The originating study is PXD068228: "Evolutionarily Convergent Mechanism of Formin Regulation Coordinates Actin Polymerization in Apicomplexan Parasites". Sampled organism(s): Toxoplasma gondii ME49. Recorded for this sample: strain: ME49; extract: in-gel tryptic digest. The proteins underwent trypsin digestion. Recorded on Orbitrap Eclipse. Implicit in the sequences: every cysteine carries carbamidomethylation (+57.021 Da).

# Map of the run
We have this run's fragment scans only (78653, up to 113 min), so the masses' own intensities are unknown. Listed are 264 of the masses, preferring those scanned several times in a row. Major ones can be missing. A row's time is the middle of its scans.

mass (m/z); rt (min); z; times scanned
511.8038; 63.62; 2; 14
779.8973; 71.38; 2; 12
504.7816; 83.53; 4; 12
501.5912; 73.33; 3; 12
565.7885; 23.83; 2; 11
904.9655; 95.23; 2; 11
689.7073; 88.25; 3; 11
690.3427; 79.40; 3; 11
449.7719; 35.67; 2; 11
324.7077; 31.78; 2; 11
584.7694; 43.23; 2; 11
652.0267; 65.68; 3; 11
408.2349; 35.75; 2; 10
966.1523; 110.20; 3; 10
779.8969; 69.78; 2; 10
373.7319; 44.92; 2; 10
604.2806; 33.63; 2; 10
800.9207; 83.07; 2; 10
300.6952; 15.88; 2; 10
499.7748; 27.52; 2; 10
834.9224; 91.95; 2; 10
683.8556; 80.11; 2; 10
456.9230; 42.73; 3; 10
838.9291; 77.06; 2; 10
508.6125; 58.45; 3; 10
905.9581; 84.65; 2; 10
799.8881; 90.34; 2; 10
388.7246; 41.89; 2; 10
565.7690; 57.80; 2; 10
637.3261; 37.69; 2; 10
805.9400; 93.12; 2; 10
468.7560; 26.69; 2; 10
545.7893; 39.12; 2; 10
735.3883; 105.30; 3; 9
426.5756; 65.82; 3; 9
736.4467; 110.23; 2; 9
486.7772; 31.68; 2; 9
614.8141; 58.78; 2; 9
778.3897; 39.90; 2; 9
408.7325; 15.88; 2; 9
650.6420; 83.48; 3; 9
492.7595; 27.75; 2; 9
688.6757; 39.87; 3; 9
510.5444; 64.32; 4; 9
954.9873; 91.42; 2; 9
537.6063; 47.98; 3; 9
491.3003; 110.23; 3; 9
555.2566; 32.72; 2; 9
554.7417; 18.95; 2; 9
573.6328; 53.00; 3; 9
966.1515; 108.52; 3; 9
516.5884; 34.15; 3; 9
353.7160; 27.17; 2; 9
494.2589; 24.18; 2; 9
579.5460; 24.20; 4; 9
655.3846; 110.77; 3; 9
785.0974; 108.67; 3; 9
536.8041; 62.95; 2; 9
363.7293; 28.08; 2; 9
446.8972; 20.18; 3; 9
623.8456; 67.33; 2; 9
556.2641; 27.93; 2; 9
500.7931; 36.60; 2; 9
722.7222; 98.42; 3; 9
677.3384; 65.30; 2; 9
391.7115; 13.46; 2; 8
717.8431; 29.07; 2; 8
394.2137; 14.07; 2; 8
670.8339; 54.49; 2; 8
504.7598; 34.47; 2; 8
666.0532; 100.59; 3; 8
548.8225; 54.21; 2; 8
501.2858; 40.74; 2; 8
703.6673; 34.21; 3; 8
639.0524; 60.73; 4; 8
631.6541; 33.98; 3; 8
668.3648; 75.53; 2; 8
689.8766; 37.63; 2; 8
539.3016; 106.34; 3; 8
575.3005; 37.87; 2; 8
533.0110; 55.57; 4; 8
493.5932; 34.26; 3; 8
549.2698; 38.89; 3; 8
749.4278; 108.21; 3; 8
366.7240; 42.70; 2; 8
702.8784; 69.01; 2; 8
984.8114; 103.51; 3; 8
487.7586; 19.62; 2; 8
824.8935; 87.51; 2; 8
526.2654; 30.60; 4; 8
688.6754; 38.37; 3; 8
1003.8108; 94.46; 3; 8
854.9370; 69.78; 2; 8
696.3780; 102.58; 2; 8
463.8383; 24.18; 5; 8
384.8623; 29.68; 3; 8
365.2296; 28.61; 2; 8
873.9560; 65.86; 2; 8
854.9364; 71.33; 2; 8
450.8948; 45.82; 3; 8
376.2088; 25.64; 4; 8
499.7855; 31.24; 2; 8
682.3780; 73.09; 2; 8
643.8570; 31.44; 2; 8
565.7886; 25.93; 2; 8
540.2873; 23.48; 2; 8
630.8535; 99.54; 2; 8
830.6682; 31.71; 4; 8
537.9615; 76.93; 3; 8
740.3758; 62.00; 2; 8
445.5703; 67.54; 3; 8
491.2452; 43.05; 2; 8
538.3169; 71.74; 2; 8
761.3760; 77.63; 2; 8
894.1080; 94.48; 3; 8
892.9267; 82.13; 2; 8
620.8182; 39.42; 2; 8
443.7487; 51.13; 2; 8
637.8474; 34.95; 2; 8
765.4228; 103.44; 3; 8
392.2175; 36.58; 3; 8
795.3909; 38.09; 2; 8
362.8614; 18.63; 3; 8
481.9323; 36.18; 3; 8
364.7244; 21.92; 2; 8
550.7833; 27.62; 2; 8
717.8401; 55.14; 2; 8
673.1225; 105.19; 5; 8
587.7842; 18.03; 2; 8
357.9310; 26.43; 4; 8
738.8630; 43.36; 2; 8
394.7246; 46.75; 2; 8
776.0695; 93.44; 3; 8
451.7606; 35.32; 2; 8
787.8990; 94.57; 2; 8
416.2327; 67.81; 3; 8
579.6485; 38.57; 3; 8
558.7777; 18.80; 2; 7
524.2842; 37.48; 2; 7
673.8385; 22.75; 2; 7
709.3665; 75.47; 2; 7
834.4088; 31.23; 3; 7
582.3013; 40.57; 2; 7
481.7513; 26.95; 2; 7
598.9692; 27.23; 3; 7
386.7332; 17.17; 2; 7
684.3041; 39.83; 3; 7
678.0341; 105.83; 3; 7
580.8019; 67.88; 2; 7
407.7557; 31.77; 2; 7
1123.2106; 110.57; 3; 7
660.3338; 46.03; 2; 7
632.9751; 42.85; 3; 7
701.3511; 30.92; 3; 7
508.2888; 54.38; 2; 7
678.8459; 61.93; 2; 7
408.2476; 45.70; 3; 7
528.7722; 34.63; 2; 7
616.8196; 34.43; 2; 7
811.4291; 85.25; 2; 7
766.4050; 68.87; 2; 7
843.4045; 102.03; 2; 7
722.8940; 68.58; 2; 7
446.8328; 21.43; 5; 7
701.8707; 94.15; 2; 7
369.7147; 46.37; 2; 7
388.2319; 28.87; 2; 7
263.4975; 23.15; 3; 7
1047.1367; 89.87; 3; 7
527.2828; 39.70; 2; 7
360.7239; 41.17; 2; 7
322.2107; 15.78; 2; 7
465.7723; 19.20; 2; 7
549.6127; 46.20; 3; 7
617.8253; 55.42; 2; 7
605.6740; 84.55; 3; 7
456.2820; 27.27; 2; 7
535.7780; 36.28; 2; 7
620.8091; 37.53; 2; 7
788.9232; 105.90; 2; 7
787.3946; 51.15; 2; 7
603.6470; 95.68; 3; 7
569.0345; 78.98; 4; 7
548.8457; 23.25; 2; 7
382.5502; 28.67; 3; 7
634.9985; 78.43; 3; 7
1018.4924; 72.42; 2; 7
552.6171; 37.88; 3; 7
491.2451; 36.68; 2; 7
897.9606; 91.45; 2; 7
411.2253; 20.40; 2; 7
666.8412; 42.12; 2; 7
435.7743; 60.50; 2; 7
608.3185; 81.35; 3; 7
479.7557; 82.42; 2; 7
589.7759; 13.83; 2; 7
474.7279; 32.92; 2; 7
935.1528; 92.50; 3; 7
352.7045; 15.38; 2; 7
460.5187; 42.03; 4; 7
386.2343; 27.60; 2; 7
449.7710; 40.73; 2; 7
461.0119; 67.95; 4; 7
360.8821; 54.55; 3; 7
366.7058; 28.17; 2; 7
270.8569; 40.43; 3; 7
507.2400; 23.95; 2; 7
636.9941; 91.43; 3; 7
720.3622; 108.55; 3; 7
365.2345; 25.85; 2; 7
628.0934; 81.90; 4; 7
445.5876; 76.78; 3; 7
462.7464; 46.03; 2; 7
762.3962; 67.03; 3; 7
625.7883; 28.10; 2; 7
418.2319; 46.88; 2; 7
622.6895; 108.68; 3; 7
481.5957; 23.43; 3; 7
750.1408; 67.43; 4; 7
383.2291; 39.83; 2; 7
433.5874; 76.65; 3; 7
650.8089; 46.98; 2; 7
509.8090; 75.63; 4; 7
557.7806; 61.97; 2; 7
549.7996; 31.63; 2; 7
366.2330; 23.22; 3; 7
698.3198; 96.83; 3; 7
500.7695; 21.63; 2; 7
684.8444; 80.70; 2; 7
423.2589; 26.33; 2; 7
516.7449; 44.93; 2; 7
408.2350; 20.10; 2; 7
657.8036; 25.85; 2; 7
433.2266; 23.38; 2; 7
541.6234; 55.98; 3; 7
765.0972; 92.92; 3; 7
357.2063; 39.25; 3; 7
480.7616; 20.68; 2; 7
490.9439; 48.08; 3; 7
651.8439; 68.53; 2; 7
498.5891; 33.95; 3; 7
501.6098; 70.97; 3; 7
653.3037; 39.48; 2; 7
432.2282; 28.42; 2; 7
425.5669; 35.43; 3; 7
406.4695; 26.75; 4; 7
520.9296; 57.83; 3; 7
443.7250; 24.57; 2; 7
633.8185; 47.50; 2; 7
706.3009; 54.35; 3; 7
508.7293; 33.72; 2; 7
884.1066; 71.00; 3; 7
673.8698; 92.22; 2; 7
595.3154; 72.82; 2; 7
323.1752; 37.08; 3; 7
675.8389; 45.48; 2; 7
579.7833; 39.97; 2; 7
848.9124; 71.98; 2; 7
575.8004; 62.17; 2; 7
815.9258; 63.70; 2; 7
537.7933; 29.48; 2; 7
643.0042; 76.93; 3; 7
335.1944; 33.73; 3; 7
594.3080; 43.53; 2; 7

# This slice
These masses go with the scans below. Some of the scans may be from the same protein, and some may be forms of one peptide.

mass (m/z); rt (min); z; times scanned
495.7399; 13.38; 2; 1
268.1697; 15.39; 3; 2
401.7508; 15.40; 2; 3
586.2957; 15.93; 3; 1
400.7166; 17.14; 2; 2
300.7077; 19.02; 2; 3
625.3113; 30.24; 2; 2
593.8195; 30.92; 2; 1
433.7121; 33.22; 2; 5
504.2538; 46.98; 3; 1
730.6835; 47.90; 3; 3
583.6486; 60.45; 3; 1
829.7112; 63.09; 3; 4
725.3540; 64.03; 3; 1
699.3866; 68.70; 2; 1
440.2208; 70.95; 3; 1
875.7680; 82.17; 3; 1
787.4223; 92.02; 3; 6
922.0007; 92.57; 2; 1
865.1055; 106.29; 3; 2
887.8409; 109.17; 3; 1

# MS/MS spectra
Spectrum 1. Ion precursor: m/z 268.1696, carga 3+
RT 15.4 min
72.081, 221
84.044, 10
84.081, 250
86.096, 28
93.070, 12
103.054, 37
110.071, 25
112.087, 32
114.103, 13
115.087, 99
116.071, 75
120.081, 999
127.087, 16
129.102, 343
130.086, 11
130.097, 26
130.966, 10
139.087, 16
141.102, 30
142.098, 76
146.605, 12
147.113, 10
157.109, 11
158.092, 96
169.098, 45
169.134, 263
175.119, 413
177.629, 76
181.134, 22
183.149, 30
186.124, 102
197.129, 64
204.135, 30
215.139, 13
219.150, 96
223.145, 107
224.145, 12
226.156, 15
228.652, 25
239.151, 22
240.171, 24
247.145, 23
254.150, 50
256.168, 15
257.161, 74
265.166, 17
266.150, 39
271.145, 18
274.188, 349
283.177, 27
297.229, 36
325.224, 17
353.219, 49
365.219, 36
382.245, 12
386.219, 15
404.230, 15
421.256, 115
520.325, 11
Fragment annotation:
175.119,y1
274.188,y2
421.256,y3
520.325,y4
186.124,b2
283.177,b3
382.245,b4
157.109,y1-H2O
158.092,y1-NH3
257.161,y2-NH3
404.230,y3-NH3
169.098,b2-NH3
265.166,b3-H2O
266.150,b3-NH3
365.219,b4-NH3
169.134,internal-PV-CO
197.129,internal-PV
219.150,internal-VF-CO
226.156,internal-KP
247.145,internal-VF
325.224,internal-KPV
72.081,immonium V
84.081,immonium K-NH3
112.087,immonium R-NH3
120.081,immonium F
First choice: GKPVFVR
Confidence: 98%
Source protein: Ubiquinol cytochrome c oxidoreductase, putative (TGME49_320220, A0A125YZC1)

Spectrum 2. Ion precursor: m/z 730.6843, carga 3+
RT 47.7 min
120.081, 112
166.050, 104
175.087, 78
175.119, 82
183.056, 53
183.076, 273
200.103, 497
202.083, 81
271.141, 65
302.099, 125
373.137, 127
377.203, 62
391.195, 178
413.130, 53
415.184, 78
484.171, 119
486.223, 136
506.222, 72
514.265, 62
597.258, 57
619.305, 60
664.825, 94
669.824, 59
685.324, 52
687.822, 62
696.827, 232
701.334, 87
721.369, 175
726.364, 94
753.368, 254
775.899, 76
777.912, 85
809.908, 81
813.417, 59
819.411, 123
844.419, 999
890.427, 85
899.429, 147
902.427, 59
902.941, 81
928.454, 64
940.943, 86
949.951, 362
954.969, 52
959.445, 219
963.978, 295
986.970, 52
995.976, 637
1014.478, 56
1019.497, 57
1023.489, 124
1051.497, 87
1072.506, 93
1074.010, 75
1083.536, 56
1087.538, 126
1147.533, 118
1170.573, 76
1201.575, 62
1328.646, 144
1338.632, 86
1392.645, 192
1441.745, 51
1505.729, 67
Fragment annotation:
175.119,y1
391.195,y3
506.222,y4
619.305,y5
844.419,y7
959.445,y8
1087.538,y9
1392.645,y12
696.827,y12^2
1505.729,y13
753.368,y13^2
809.908,y14^2
902.941,y16^2
995.976,y18^2
200.103,b2
271.141,b3
1170.573,y10-CH4SO
1328.646,y12-CH4SO
664.825,y12-CH4SO^2
687.822,y12-H2O^2
721.369,y13-CH4SO^2
777.912,y14-CH4SO^2
963.978,y18-CH4SO^2
986.970,y18-H2O^2
1051.497,y19-NH3^2
183.076,b2-NH3
484.171,b5-NH3
302.099,internal-ADD
373.137,internal-ADDA
415.184,internal-DDAL
First choice: AQADDALIGTM[+15.9949]KDPQLDSER
Confidence: 99%
Source protein: Ubiquinol cytochrome c oxidoreductase, putative (TGME49_320220, A0A125YZC1)

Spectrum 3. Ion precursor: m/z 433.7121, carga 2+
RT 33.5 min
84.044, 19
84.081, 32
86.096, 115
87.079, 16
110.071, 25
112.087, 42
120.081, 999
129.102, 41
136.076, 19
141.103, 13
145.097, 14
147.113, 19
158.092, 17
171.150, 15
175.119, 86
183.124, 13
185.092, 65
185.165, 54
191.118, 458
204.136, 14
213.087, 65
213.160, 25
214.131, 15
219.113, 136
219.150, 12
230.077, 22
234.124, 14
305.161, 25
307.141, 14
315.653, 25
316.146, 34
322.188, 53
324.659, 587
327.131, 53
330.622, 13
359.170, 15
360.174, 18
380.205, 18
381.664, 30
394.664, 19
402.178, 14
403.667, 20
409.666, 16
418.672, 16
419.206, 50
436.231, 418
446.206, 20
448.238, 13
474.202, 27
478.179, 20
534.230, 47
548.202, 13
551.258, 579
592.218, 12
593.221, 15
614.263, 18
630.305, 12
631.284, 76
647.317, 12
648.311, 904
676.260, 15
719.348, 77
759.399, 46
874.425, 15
Fragment annotation:
175.119,y1
322.188,y2
436.231,y3
551.258,y4
648.311,y5
324.659,y5^2
719.348,y6
360.174,y6^2
219.113,b2
158.092,y1-NH3
305.161,y2-NH3
419.206,y3-NH3
534.230,y4-NH3
630.305,y5-H2O
631.284,y5-NH3
315.653,y5-H2O^2
316.146,y5-NH3^2
191.118,a2
185.092,internal-PD-CO
213.087,internal-PD
230.077,internal-DN
327.131,internal-PDN
474.202,internal-PDNF
112.087,immonium R-NH3
120.081,immonium F
First choice: FAPDNFR
Confidence: 99%
Source protein: Ubiquinol cytochrome c oxidoreductase, putative (TGME49_320220, A0A125YZC1)

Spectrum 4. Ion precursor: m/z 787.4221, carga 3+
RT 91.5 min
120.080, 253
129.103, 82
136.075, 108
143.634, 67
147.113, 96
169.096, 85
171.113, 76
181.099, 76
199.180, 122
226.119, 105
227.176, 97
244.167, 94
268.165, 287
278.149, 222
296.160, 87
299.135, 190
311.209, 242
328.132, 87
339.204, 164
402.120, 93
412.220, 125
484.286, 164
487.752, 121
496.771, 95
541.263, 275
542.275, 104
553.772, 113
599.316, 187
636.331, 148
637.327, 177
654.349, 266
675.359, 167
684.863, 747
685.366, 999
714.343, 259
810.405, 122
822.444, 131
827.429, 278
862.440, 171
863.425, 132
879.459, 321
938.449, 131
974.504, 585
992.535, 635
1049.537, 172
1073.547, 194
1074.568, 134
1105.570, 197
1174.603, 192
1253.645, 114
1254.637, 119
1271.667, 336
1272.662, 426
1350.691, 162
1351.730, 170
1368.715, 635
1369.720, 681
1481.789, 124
Fragment annotation:
147.113,y1
484.286,y4
599.316,y5
714.343,y6
827.429,y7
974.504,y8
487.752,y8^2
1073.547,y9
1174.603,y10
1271.667,y11
636.331,y11^2
1368.715,y12
684.863,y12^2
1481.789,y13
171.113,b2
268.165,b3
339.204,b4
637.327,b7
879.459,b9
992.535,b10
129.103,y1-H2O
810.405,y7-NH3
1253.645,y11-H2O
1254.637,y11-NH3
1350.691,y12-H2O
862.440,b9-NH3
1369.720,b14-NH3
1049.537,b20-NH3^2
311.209,a4
169.096,internal-PA
226.119,internal-GPA
278.149,internal-PPT-H2O
296.160,internal-PPT
299.135,internal-PSN
412.220,internal-PSNL
541.263,internal-PSNLE
654.349,internal-PSNLEL
120.080,immonium F
685.366,y12^2 13C
1272.662,y11 13C
First choice: LGPAPSNLELPPTVFLDDHTVK
Confidence: 99%
Source protein: Ubiquinol cytochrome c oxidoreductase, putative (TGME49_320220, A0A125YZC1)

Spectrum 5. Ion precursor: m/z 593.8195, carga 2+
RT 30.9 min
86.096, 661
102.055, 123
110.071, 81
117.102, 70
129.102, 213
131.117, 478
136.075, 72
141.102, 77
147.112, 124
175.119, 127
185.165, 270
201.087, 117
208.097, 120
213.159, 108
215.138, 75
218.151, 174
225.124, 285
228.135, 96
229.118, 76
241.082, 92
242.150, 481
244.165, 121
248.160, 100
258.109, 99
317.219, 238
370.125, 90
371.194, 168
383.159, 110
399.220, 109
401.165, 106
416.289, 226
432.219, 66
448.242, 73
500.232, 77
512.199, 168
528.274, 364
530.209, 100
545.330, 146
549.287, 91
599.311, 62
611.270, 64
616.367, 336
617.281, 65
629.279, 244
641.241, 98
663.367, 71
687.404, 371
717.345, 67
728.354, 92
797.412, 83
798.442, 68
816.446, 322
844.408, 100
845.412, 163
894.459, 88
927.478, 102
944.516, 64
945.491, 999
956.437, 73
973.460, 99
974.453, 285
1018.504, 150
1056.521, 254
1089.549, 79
Fragment annotation:
147.112,y1
218.151,y2
317.219,y3
416.289,y4
545.330,y5
616.367,y6
687.404,y7
816.446,y8
945.491,y9
242.150,b2
371.194,b3
500.232,b4
129.102,y1-H2O
798.442,y8-H2O
927.478,y9-H2O
1056.521,y10-NH3
528.274,y10-H2O^2
225.124,b2-NH3
201.087,internal-EA
229.118,internal-EV
258.109,internal-QE
401.165,internal-EEAA
86.096,immonium L/I
102.055,immonium E
First choice: LQEEAAEVVAK
Confidence: 99%
Source protein: Proteophosphoglycan ppg4, related (TGME49_224540, S8F0G0)

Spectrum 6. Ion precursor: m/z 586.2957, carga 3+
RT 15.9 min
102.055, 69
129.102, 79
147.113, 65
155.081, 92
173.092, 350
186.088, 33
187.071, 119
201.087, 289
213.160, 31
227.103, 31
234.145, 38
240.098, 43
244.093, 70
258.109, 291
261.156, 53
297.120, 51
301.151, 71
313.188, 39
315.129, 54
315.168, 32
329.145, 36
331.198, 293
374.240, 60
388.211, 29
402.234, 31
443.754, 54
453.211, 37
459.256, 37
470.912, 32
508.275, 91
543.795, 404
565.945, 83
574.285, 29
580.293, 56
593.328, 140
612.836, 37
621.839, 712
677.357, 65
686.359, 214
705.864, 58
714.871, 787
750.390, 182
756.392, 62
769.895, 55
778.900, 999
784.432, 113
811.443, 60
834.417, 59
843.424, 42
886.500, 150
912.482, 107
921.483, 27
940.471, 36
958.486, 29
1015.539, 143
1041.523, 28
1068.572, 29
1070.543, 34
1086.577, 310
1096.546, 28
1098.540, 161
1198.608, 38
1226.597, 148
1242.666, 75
Fragment annotation:
147.113,y1
234.145,y2
331.198,y3
402.234,y4
459.256,y5
886.500,y9
443.754,y9^2
1015.539,y10
508.275,y10^2
1086.577,y11
543.795,y11^2
593.328,y12^2
1242.666,y13
621.839,y13^2
686.359,y14^2
714.871,y15^2
750.390,y16^2
778.900,y17^2
843.424,y18^2
201.087,b2
258.109,b3
329.145,b4
129.102,y1-H2O
313.188,y3-H2O
1068.572,y11-H2O
612.836,y13-H2O^2
677.357,y14-H2O^2
705.864,y15-H2O^2
769.895,y17-H2O^2
834.417,y18-H2O^2
240.098,b3-H2O
173.092,a2
301.151,a4
580.293,precursor-H2O^3
186.088,internal-GAG
187.071,internal-EG
244.093,internal-GEG
315.129,internal-EGAG
102.055,immonium E
First choice: AEGAGEGVAEGAK[+42.0470]EGAPSK
Confidence: 85%
Source protein: Proteophosphoglycan ppg4, related (TGME49_224540, S8F0G0)

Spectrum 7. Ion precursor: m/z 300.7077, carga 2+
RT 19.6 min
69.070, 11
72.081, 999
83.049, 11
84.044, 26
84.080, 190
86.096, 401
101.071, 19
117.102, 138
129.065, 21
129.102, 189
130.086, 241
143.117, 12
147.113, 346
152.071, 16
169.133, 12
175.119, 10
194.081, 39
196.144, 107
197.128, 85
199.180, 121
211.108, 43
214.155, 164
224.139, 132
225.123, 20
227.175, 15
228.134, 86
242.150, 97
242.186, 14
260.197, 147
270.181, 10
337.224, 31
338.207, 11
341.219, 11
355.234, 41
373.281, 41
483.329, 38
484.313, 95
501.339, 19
Fragment annotation: none
First choice: unassigned

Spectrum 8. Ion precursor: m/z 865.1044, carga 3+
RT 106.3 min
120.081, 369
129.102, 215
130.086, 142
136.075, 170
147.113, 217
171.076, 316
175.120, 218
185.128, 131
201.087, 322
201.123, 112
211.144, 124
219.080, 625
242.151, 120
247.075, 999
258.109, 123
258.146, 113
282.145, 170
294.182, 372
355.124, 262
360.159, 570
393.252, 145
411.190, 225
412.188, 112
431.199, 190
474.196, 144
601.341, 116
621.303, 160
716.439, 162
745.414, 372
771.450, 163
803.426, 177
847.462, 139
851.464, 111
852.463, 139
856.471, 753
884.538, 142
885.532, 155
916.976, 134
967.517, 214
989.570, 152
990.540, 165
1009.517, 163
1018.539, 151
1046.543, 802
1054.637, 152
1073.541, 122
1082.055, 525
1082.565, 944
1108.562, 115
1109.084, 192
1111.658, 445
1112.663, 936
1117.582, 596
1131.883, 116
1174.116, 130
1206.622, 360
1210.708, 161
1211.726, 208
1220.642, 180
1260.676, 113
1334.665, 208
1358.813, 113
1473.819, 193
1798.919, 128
Fragment annotation:
147.113,y1
294.182,y2
393.252,y3
1220.642,y11
745.414,y13^2
852.463,y15^2
916.976,y16^2
967.517,y17^2
1046.543,y19^2
1082.055,y20^2
1117.582,y21^2
1174.116,y22^2
247.075,b2
360.159,b3
431.199,b4
129.102,y1-H2O
130.086,y1-NH3
1009.517,y18-NH3^2
1073.541,y20-NH3^2
1108.562,y21-H2O^2
1109.084,y21-NH3^2
219.080,a2
185.128,internal-LA
211.144,internal-PI
242.151,internal-IQ
258.109,internal-QE
120.081,immonium F
1082.565,y20^2 13C
First choice: DMLAAGTTEVDLRPIQEGMTAVFK
Confidence: 99%
Source protein: Ubiquinol cytochrome c oxidoreductase, putative (TGME49_320220, A0A125YZC1)

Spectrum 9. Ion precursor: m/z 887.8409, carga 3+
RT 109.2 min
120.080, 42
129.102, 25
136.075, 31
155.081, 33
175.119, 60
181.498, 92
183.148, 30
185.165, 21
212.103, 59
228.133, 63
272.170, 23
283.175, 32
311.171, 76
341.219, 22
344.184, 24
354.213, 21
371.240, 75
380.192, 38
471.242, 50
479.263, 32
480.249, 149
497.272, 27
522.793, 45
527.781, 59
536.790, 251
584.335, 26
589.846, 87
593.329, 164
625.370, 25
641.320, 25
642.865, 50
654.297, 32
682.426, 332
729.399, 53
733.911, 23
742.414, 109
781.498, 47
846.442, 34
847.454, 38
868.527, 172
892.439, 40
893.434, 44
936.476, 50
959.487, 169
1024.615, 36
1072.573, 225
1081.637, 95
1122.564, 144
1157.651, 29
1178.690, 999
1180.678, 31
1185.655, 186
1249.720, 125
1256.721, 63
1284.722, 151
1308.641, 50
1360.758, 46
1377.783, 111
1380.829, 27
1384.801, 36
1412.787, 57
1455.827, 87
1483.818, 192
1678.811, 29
Fragment annotation:
175.119,y1
371.240,y3
682.426,y6
781.498,y7
868.527,y8
1024.615,y10
1081.637,y11
1178.690,y12
589.846,y12^2
1249.720,y13
625.370,y13^2
1377.783,y14
729.399,b6
959.487,b8
480.249,b8^2
1072.573,b9
536.790,b9^2
1185.655,b10
593.329,b10^2
1284.722,b11
642.865,b11^2
1412.787,b12
1483.818,b13
742.414,b13^2
354.213,y3-NH3
1360.758,y14-NH3
471.242,b8-H2O^2
527.781,b9-H2O^2
1256.721,a11
1455.827,a13
155.081,internal-PG
212.103,internal-PGG
228.133,internal-VQ
311.171,internal-PGGV
341.219,internal-LVQ
344.184,internal-TEL
497.272,internal-PGGVSV
First choice: DLCK[+42.0470]VATELLVQAPGGVSVPTLPVR
Confidence: 85%
Source protein: Proteophosphoglycan ppg4, related (TGME49_224540, S8F0G0)

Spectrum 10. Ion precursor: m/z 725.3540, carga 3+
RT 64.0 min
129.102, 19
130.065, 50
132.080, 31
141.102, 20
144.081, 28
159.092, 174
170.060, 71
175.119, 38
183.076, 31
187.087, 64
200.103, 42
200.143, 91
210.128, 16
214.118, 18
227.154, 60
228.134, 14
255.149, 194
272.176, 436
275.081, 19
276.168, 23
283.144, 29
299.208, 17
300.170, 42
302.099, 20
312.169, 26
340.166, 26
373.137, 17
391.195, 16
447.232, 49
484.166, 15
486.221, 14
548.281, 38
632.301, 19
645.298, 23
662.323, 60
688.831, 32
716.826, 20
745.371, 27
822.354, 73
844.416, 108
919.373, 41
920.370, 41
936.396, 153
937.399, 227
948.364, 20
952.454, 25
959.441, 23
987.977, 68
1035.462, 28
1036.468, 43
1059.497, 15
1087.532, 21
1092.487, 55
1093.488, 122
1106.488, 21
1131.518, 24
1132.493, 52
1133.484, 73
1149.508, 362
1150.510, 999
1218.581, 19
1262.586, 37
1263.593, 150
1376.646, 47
Compared with scan 2, the neutral mass is about 15.99 Da lighter. Recurring here: scan 2's b2, y1, y3, y7, y8 and y9. Moved by the same mass, divided by the ion's charge: scan 2's y12 to 1376.646, y12^2 to 688.831, y13^2 to 745.371, y18^2 to 987.977.
Fragment annotation:
175.119,y1
391.195,y3
844.416,y7
959.441,y8
1087.532,y9
1218.581,y10
1376.646,y12
688.831,y12^2
745.371,y13^2
952.454,y17^2
987.977,y18^2
200.103,b2
183.076,b2-NH3
484.166,b5-NH3
First choice: AQADDALIGTMKDPQLDSER
Confidence: 90%
Source protein: Ubiquinol cytochrome c oxidoreductase, putative (TGME49_320220, A0A125YZC1)

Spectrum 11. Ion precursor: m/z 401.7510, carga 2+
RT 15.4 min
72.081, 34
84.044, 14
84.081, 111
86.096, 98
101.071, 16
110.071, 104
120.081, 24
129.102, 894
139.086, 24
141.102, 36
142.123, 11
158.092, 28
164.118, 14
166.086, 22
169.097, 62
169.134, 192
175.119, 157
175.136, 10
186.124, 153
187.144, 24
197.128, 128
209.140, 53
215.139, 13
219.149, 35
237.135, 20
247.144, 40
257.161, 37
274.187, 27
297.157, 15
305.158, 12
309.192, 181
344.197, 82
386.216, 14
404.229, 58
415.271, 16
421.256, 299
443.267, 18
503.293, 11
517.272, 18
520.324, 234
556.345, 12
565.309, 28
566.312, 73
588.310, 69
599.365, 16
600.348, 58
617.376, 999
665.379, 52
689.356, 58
Same neutral mass as scan 1, at another charge and at about the same time. Shared peaks include that scan's b2, y1, y2, y3 and y4.
Fragment annotation:
175.119,y1
274.187,y2
421.256,y3
520.324,y4
617.376,y5
309.192,y5^2
186.124,b2
158.092,y1-NH3
257.161,y2-NH3
404.229,y3-NH3
503.293,y4-NH3
600.348,y5-NH3
169.097,b2-NH3
169.134,internal-PV-CO
197.128,internal-PV
219.149,internal-VF-CO
247.144,internal-VF
344.197,internal-PVF
443.267,internal-PVFV
72.081,immonium V
84.081,immonium K-NH3
120.081,immonium F
First choice: GKPVFVR
Confidence: 99%
Source protein: Ubiquinol cytochrome c oxidoreductase, putative (TGME49_320220, A0A125YZC1)

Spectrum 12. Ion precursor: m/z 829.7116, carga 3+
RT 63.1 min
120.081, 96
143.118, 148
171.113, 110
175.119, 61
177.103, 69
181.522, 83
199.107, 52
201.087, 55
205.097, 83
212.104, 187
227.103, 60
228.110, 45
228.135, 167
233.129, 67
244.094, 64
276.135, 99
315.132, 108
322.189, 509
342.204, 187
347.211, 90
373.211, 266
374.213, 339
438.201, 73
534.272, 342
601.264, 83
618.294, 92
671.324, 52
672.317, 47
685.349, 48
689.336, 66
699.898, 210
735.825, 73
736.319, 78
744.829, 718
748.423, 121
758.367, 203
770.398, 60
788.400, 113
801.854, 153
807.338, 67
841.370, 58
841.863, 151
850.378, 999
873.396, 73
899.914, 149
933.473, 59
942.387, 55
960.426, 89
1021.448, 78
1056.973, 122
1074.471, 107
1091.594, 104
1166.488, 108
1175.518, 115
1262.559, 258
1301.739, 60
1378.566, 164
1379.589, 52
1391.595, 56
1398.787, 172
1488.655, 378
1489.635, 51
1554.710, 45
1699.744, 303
Fragment annotation:
175.119,y1
322.189,y2
534.272,y4
671.324,y5
758.367,y6
873.396,y7
960.426,y8
1074.471,y9
1175.518,y10
1262.559,y11
1391.595,y12
1488.655,y13
744.829,y13^2
801.854,y14^2
1699.744,y15
850.378,y15^2
899.914,y16^2
1021.448,y18^2
1056.973,y19^2
171.113,b2
228.135,b3
689.336,b7
788.400,b8
735.825,y13-H2O^2
736.319,y13-NH3^2
841.370,y15-H2O^2
841.863,y15-NH3^2
672.317,b7-NH3
770.398,b8-H2O
143.118,a2
177.103,internal-GF-CO
201.087,internal-AE
205.097,internal-GF
212.104,internal-PN
227.103,internal-PE
244.094,internal-EN
276.135,internal-GFA
315.132,internal-AEN
438.201,internal-PNPE
120.081,immonium F
First choice: AVGFAENVPNPESTNSDSHPDFR
Confidence: 99%
Source protein: Ubiquinol cytochrome c oxidoreductase, putative (TGME49_320220, A0A125YZC1)

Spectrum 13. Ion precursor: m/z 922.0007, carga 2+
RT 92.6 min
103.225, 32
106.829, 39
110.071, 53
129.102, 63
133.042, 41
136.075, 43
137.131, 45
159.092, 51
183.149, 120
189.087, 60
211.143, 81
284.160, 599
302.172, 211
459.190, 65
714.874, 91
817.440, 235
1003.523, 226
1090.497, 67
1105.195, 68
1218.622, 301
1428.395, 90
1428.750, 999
Fragment annotation:
817.440,y8
1003.523,y9
1218.622,y11
1428.750,y13
714.874,y13^2
189.087,b2
302.172,b3
129.102,y1-H2O
284.160,b3-H2O
183.149,internal-IP-CO
211.143,internal-IP
159.092,immonium W
First choice: TSLIPLSQWGTLQEAAK
Confidence: 90%
Source protein: Proteophosphoglycan ppg4, related (TGME49_224540, S8F0G0)

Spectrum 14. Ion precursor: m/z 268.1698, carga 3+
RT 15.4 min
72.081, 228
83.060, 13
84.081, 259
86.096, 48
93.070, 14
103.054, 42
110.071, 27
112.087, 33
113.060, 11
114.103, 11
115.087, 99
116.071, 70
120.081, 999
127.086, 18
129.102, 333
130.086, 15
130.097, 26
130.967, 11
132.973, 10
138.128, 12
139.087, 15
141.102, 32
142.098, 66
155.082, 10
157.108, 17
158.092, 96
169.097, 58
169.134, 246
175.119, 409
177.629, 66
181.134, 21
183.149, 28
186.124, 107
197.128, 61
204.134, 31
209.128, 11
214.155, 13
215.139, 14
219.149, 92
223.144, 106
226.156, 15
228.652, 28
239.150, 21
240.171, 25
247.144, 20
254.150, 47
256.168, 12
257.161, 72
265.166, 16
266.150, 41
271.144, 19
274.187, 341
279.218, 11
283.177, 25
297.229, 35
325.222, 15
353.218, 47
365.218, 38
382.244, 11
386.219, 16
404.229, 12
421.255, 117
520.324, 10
Same neutral mass as scan 11, at another charge and at about the same time. Shared peaks include scan 11's b2, y1, y2, y3 and y4.
Fragment annotation:
175.119,y1
274.187,y2
421.255,y3
520.324,y4
186.124,b2
283.177,b3
382.244,b4
157.108,y1-H2O
158.092,y1-NH3
257.161,y2-NH3
404.229,y3-NH3
169.097,b2-NH3
265.166,b3-H2O
266.150,b3-NH3
365.218,b4-NH3
169.134,internal-PV-CO
197.128,internal-PV
219.149,internal-VF-CO
226.156,internal-KP
247.144,internal-VF
325.222,internal-KPV
72.081,immonium V
84.081,immonium K-NH3
112.087,immonium R-NH3
120.081,immonium F
First choice: GKPVFVR
Confidence: 98%
Source protein: Ubiquinol cytochrome c oxidoreductase, putative (TGME49_320220, A0A125YZC1)

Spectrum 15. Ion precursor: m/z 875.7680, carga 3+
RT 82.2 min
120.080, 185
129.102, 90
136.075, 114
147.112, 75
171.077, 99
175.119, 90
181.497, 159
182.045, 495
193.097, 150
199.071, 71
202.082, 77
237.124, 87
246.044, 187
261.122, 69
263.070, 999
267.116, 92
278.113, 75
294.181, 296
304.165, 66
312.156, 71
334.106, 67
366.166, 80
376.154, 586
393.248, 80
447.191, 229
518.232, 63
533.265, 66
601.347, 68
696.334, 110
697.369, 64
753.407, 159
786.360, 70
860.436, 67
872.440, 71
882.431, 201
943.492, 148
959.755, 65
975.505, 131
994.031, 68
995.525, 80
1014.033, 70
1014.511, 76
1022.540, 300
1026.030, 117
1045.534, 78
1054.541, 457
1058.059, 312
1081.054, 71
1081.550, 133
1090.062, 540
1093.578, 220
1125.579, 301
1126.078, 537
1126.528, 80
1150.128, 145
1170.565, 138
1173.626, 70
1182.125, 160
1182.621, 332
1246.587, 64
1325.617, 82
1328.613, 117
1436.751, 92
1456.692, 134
Relative to scan 8, this peptide measures about 31.99 Da heavier. Shared peaks include that scan's y1, y2 and y3.
Fragment annotation:
147.112,y1
294.181,y2
393.248,y3
753.407,y13^2
975.505,y17^2
1026.030,y18^2
1054.541,y19^2
1090.062,y20^2
1125.579,y21^2
1182.125,y22^2
263.070,b2
376.154,b3
447.191,b4
518.232,b5
129.102,y1-H2O
994.031,y18-CH4SO^2
1022.540,y19-CH4SO^2
1045.534,y19-H2O^2
1058.059,y20-CH4SO^2
1081.054,y20-H2O^2
1081.550,y20-NH3^2
1093.578,y21-CH4SO^2
1150.128,y22-CH4SO^2
199.071,b2-CH4SO
312.156,b3-CH4SO
334.106,internal-EGM[+15.9949]
120.080,immonium F
1126.078,y21^2 13C
1182.621,y22^2 13C
First choice: DM[+15.9949]LAAGTTEVDLRPIQEGM[+15.9949]TAVFK
Confidence: 90%
Source protein: Ubiquinol cytochrome c oxidoreductase, putative (TGME49_320220, A0A125YZC1)

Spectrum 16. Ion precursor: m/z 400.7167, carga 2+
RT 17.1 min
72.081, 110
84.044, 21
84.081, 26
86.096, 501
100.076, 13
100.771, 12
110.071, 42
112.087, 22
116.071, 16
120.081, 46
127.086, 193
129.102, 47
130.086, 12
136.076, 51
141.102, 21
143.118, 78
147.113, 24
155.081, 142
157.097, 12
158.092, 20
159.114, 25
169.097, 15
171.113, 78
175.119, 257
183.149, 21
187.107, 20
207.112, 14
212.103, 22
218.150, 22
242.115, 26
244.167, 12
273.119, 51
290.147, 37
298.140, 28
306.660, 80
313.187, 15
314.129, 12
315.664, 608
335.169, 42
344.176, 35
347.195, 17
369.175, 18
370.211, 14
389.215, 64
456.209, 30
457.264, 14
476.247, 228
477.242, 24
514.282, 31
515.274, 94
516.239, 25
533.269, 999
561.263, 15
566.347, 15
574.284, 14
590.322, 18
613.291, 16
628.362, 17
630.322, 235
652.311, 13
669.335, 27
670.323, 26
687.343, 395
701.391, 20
Fragment annotation:
175.119,y1
290.147,y2
389.215,y3
476.247,y4
533.269,y5
630.322,y6
315.664,y6^2
687.343,y7
344.176,y7^2
171.113,b2
158.092,y1-NH3
273.119,y2-NH3
516.239,y5-NH3
613.291,y6-NH3
306.660,y6-H2O^2
669.335,y7-H2O
670.323,y7-NH3
335.169,y7-H2O^2
143.118,a2
127.086,internal-GP-CO
155.081,internal-GP
159.114,internal-SV-CO
169.097,internal-SV-H2O
187.107,internal-SV
212.103,internal-GPG
242.115,internal-PGS
456.209,internal-PGSVD
72.081,immonium V
86.096,immonium L/I
112.087,immonium R-NH3
First choice: LGPGSVDR
Confidence: 99%
Source protein: Ubiquinol cytochrome c oxidoreductase, putative (TGME49_320220, A0A125YZC1)

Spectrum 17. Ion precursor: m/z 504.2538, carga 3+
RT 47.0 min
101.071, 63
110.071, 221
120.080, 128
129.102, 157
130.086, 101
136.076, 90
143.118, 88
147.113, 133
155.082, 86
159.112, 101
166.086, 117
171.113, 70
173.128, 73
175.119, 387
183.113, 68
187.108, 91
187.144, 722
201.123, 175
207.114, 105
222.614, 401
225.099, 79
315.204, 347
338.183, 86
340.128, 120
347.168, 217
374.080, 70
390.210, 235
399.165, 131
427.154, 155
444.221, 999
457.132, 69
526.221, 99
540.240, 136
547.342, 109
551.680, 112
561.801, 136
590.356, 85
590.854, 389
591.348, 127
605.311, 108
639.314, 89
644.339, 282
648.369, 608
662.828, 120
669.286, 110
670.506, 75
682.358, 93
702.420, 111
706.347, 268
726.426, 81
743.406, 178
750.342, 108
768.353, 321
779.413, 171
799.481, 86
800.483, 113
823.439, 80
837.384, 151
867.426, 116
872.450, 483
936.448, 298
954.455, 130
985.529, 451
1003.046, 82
Fragment annotation:
175.119,y1
347.168,y3
444.221,y4
222.614,y4^2
644.339,y6
743.406,y7
872.450,y8
985.529,y9
561.801,y10^2
605.311,y11^2
662.828,y12^2
706.347,y13^2
187.108,b2
526.221,b5
639.314,b6
768.353,b7
867.426,b8
954.455,b9
750.342,b7-H2O
936.448,b9-H2O
159.112,a2
155.082,internal-PG
173.128,internal-SL-CO
183.113,internal-SL-H2O
201.123,internal-SL
225.099,internal-SH
338.183,internal-SHI
340.128,internal-DSH
110.071,immonium H
First choice: VSDSHIEVSLPGDR
Confidence: 99%
Source protein: Proteophosphoglycan ppg4, related (TGME49_224540, S8F0G0)

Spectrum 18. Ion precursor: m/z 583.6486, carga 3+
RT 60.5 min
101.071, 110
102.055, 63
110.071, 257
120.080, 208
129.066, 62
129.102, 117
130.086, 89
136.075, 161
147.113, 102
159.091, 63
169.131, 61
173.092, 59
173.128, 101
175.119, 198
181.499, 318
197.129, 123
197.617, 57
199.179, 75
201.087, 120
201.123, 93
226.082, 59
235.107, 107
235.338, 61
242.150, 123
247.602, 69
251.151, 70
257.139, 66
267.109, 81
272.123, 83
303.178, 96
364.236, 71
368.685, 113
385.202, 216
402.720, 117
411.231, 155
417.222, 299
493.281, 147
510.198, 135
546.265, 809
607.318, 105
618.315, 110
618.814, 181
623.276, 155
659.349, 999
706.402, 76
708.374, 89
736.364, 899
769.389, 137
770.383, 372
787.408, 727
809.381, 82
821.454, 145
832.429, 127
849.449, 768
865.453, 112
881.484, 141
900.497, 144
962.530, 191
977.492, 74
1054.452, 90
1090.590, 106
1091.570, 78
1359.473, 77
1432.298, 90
Fragment annotation:
175.119,y1
303.178,y2
417.222,y3
546.265,y4
659.349,y5
787.408,y6
900.497,y7
364.236,b3
493.281,b4
607.318,b5
736.364,b6
368.685,b6^2
849.449,b7
962.530,b8
1090.590,b9
769.389,y6-H2O
770.383,y6-NH3
385.202,y6-H2O^2
832.429,b7-NH3
199.179,a2
708.374,a6
821.454,a7
242.150,internal-LQ
251.151,internal-IH
267.109,internal-HE
510.198,internal-HENE
101.071,immonium Q
102.055,immonium E
110.071,immonium H
First choice: LIHENELLQIENQR
Confidence: 99%
Source protein: Proteophosphoglycan ppg4, related (TGME49_224540, S8F0G0)

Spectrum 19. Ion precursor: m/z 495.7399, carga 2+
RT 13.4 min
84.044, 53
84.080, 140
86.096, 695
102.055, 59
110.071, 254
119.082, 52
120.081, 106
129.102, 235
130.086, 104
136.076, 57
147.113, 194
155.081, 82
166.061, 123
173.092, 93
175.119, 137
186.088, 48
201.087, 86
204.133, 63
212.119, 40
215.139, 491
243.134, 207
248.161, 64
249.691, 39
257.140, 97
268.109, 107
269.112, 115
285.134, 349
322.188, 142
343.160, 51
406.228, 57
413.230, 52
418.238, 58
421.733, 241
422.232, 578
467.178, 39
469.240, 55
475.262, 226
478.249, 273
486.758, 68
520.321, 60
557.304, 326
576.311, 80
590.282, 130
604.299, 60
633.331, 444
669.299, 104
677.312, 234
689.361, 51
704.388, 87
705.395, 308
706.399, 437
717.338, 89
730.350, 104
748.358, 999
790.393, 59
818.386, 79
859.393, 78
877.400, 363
Fragment annotation:
147.113,y1
204.133,y2
590.282,y6
677.312,y7
790.393,y8
201.087,b2
129.102,y1-H2O
130.086,y1-NH3
102.055,a1
173.092,a2
84.044,immonium E-H2O
84.080,immonium K-NH3
86.096,immonium L/I
First choice: EALSGEAEGK
Confidence: 80%
Source protein: Proteophosphoglycan ppg4, related (TGME49_224540, S8F0G0), if the peptide is right

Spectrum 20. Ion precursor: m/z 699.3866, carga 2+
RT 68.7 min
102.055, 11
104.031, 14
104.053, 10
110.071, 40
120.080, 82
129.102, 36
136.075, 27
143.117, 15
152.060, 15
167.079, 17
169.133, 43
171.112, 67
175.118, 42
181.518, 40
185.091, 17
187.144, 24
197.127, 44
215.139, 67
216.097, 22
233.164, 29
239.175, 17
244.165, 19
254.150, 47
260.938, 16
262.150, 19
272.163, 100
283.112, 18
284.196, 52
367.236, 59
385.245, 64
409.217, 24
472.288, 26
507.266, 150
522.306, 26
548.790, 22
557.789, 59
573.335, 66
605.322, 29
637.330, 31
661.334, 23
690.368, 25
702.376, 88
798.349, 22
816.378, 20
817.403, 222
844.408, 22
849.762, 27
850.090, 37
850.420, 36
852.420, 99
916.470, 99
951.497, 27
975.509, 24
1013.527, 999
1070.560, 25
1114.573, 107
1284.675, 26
Fragment annotation:
175.118,y1
472.288,y4
573.335,y5
702.376,y6
817.403,y7
916.470,y8
507.266,y9^2
1114.573,y10
557.789,y10^2
1284.675,y12
171.112,b2
284.196,b3
385.245,b4
548.790,y10-H2O^2
605.322,y11-H2O^2
367.236,b4-H2O
143.117,a2
169.133,internal-PV-CO
187.144,internal-LT-CO
197.127,internal-PV
215.139,internal-LT
102.055,immonium E
First choice: LGLTPVDETSIPR
Confidence: 99%
Source protein: Proteophosphoglycan ppg4, related (TGME49_224540, S8F0G0)
Probably mixed in: GSGSSSGGLGSPSGAVSQDIFSR/3 at m/z 699.67, with y2 262.150, y3 409.217, y4 522.306, y5 637.330, y7 852.420

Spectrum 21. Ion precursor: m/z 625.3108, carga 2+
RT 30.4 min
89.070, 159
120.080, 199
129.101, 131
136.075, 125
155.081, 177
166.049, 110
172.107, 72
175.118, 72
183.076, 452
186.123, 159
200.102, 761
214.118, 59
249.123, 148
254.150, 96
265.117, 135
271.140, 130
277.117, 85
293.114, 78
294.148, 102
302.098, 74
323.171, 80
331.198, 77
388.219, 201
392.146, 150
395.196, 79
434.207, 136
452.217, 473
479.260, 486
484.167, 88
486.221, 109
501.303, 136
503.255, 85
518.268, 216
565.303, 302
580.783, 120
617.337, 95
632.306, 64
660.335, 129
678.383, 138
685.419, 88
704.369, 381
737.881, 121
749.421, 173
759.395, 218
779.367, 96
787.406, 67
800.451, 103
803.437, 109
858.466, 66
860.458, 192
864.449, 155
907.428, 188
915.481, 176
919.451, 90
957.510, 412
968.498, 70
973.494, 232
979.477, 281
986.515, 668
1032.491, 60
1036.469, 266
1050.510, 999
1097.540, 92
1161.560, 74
Against scan 2, the neutral mass is about 940.42 Da lighter. Shared peaks include scan 2's b2 and b3. Shifted by that mass: scan 2's y12 to 452.217 (y4 here), y13 to 565.303 (y5 here).
Fragment annotation:
294.148,y2
395.196,y3
452.217,y4
565.303,y5
678.383,y6
749.421,y7
864.449,y8
979.477,y9
1050.510,y10
200.102,b2
271.140,b3
129.101,y1-H2O
277.117,y2-NH3
331.198,y3-CH4SO
388.219,y4-CH4SO
434.207,y4-H2O
501.303,y5-CH4SO
685.419,y7-CH4SO
800.451,y8-CH4SO
915.481,y9-CH4SO
986.515,y10-CH4SO
1032.491,y10-H2O
580.783,y11-H2O^2
183.076,b2-NH3
484.167,b5-NH3
172.107,a2
302.098,internal-ADD
First choice: AQADDALIGTM[+15.9949]K
Confidence: 99%
Source protein: Ubiquinol cytochrome c oxidoreductase, putative (TGME49_320220, A0A125YZC1)

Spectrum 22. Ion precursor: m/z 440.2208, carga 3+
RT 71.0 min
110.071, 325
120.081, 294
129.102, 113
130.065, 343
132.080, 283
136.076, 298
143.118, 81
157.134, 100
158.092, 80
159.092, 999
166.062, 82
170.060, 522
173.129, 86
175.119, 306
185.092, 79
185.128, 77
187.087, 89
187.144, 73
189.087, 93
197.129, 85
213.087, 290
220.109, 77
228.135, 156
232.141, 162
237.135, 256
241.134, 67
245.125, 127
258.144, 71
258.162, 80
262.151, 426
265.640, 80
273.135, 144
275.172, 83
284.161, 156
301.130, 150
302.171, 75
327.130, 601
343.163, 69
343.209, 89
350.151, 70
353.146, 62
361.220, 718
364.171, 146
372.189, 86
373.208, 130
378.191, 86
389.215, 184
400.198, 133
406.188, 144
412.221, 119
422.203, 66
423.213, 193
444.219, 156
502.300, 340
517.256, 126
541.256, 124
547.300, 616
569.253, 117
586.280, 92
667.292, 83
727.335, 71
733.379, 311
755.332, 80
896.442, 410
Fragment annotation:
175.119,y1
262.151,y2
361.220,y3
547.300,y4
733.379,y5
896.442,y6
517.256,y7^2
423.213,b3
586.280,b4
158.092,y1-NH3
245.125,y2-NH3
343.209,y3-H2O
265.640,y4-NH3^2
258.162,a2
237.135,internal-VH
273.135,internal-HY-CO
301.130,internal-HY
350.151,internal-YW
400.198,internal-VHY
110.071,immonium H
136.076,immonium Y
159.092,immonium W
First choice: WVHYWWVSR
Confidence: 99%
Source protein: Ubiquinol cytochrome c oxidoreductase, putative (TGME49_320220, A0A125YZC1)

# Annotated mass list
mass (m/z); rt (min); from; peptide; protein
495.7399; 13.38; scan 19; EALSGEAEGK (uncertain); Proteophosphoglycan ppg4, related (S8F0G0), if the peptide is right
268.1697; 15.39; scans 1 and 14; GKPVFVR; Ubiquinol cytochrome c oxidoreductase, putative (A0A125YZC1)
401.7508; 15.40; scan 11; GKPVFVR; Ubiquinol cytochrome c oxidoreductase, putative (A0A125YZC1)
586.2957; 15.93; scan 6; AEGAGEGVAEGAK[+42.0470]EGAPSK; Proteophosphoglycan ppg4, related (S8F0G0)
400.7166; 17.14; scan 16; LGPGSVDR; Ubiquinol cytochrome c oxidoreductase, putative (A0A125YZC1)
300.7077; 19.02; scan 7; unassigned; -
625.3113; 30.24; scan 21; AQADDALIGTM[+15.9949]K; Ubiquinol cytochrome c oxidoreductase, putative (A0A125YZC1)
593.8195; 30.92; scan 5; LQEEAAEVVAK; Proteophosphoglycan ppg4, related (S8F0G0)
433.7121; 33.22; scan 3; FAPDNFR; Ubiquinol cytochrome c oxidoreductase, putative (A0A125YZC1)
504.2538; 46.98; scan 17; VSDSHIEVSLPGDR; Proteophosphoglycan ppg4, related (S8F0G0)
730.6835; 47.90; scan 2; AQADDALIGTM[+15.9949]KDPQLDSER; Ubiquinol cytochrome c oxidoreductase, putative (A0A125YZC1)
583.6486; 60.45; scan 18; LIHENELLQIENQR; Proteophosphoglycan ppg4, related (S8F0G0)
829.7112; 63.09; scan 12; AVGFAENVPNPESTNSDSHPDFR; Ubiquinol cytochrome c oxidoreductase, putative (A0A125YZC1)
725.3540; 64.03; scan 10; AQADDALIGTMKDPQLDSER; Ubiquinol cytochrome c oxidoreductase, putative (A0A125YZC1)
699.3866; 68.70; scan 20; LGLTPVDETSIPR; Proteophosphoglycan ppg4, related (S8F0G0)
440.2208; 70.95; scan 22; WVHYWWVSR; Ubiquinol cytochrome c oxidoreductase, putative (A0A125YZC1)
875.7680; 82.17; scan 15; DM[+15.9949]LAAGTTEVDLRPIQEGM[+15.9949]TAVFK; Ubiquinol cytochrome c oxidoreductase, putative (A0A125YZC1)
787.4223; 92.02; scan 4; LGPAPSNLELPPTVFLDDHTVK; Ubiquinol cytochrome c oxidoreductase, putative (A0A125YZC1)
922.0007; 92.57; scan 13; TSLIPLSQWGTLQEAAK; Proteophosphoglycan ppg4, related (S8F0G0)
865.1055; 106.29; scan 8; DMLAAGTTEVDLRPIQEGMTAVFK; Ubiquinol cytochrome c oxidoreductase, putative (A0A125YZC1)
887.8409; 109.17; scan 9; DLCK[+42.0470]VATELLVQAPGGVSVPTLPVR; Proteophosphoglycan ppg4, related (S8F0G0)

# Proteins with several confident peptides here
- Scans 1, 2, 3, 4, 8, 10, 11, 12, 14, 15, 16, 21 and 22: 9 peptides of Ubiquinol cytochrome c oxidoreductase, putative (TGME49_320220, A0A125YZC1). These scans cover residues 282-311, 315-322, 348-380, 383-389, 399-418 and 464-485 of its 487 residues.
- Scans 5, 6, 9, 13, 17, 18 and 20: 7 peptides of Proteophosphoglycan ppg4, related (TGME49_224540, S8F0G0). These scans cover residues 714-732, 2447-2471, 2547-2559, 3524-3537, 3698-3708, 3754-3770 and 4028-4041 of its 4798 residues. Scan 19 may belong here too.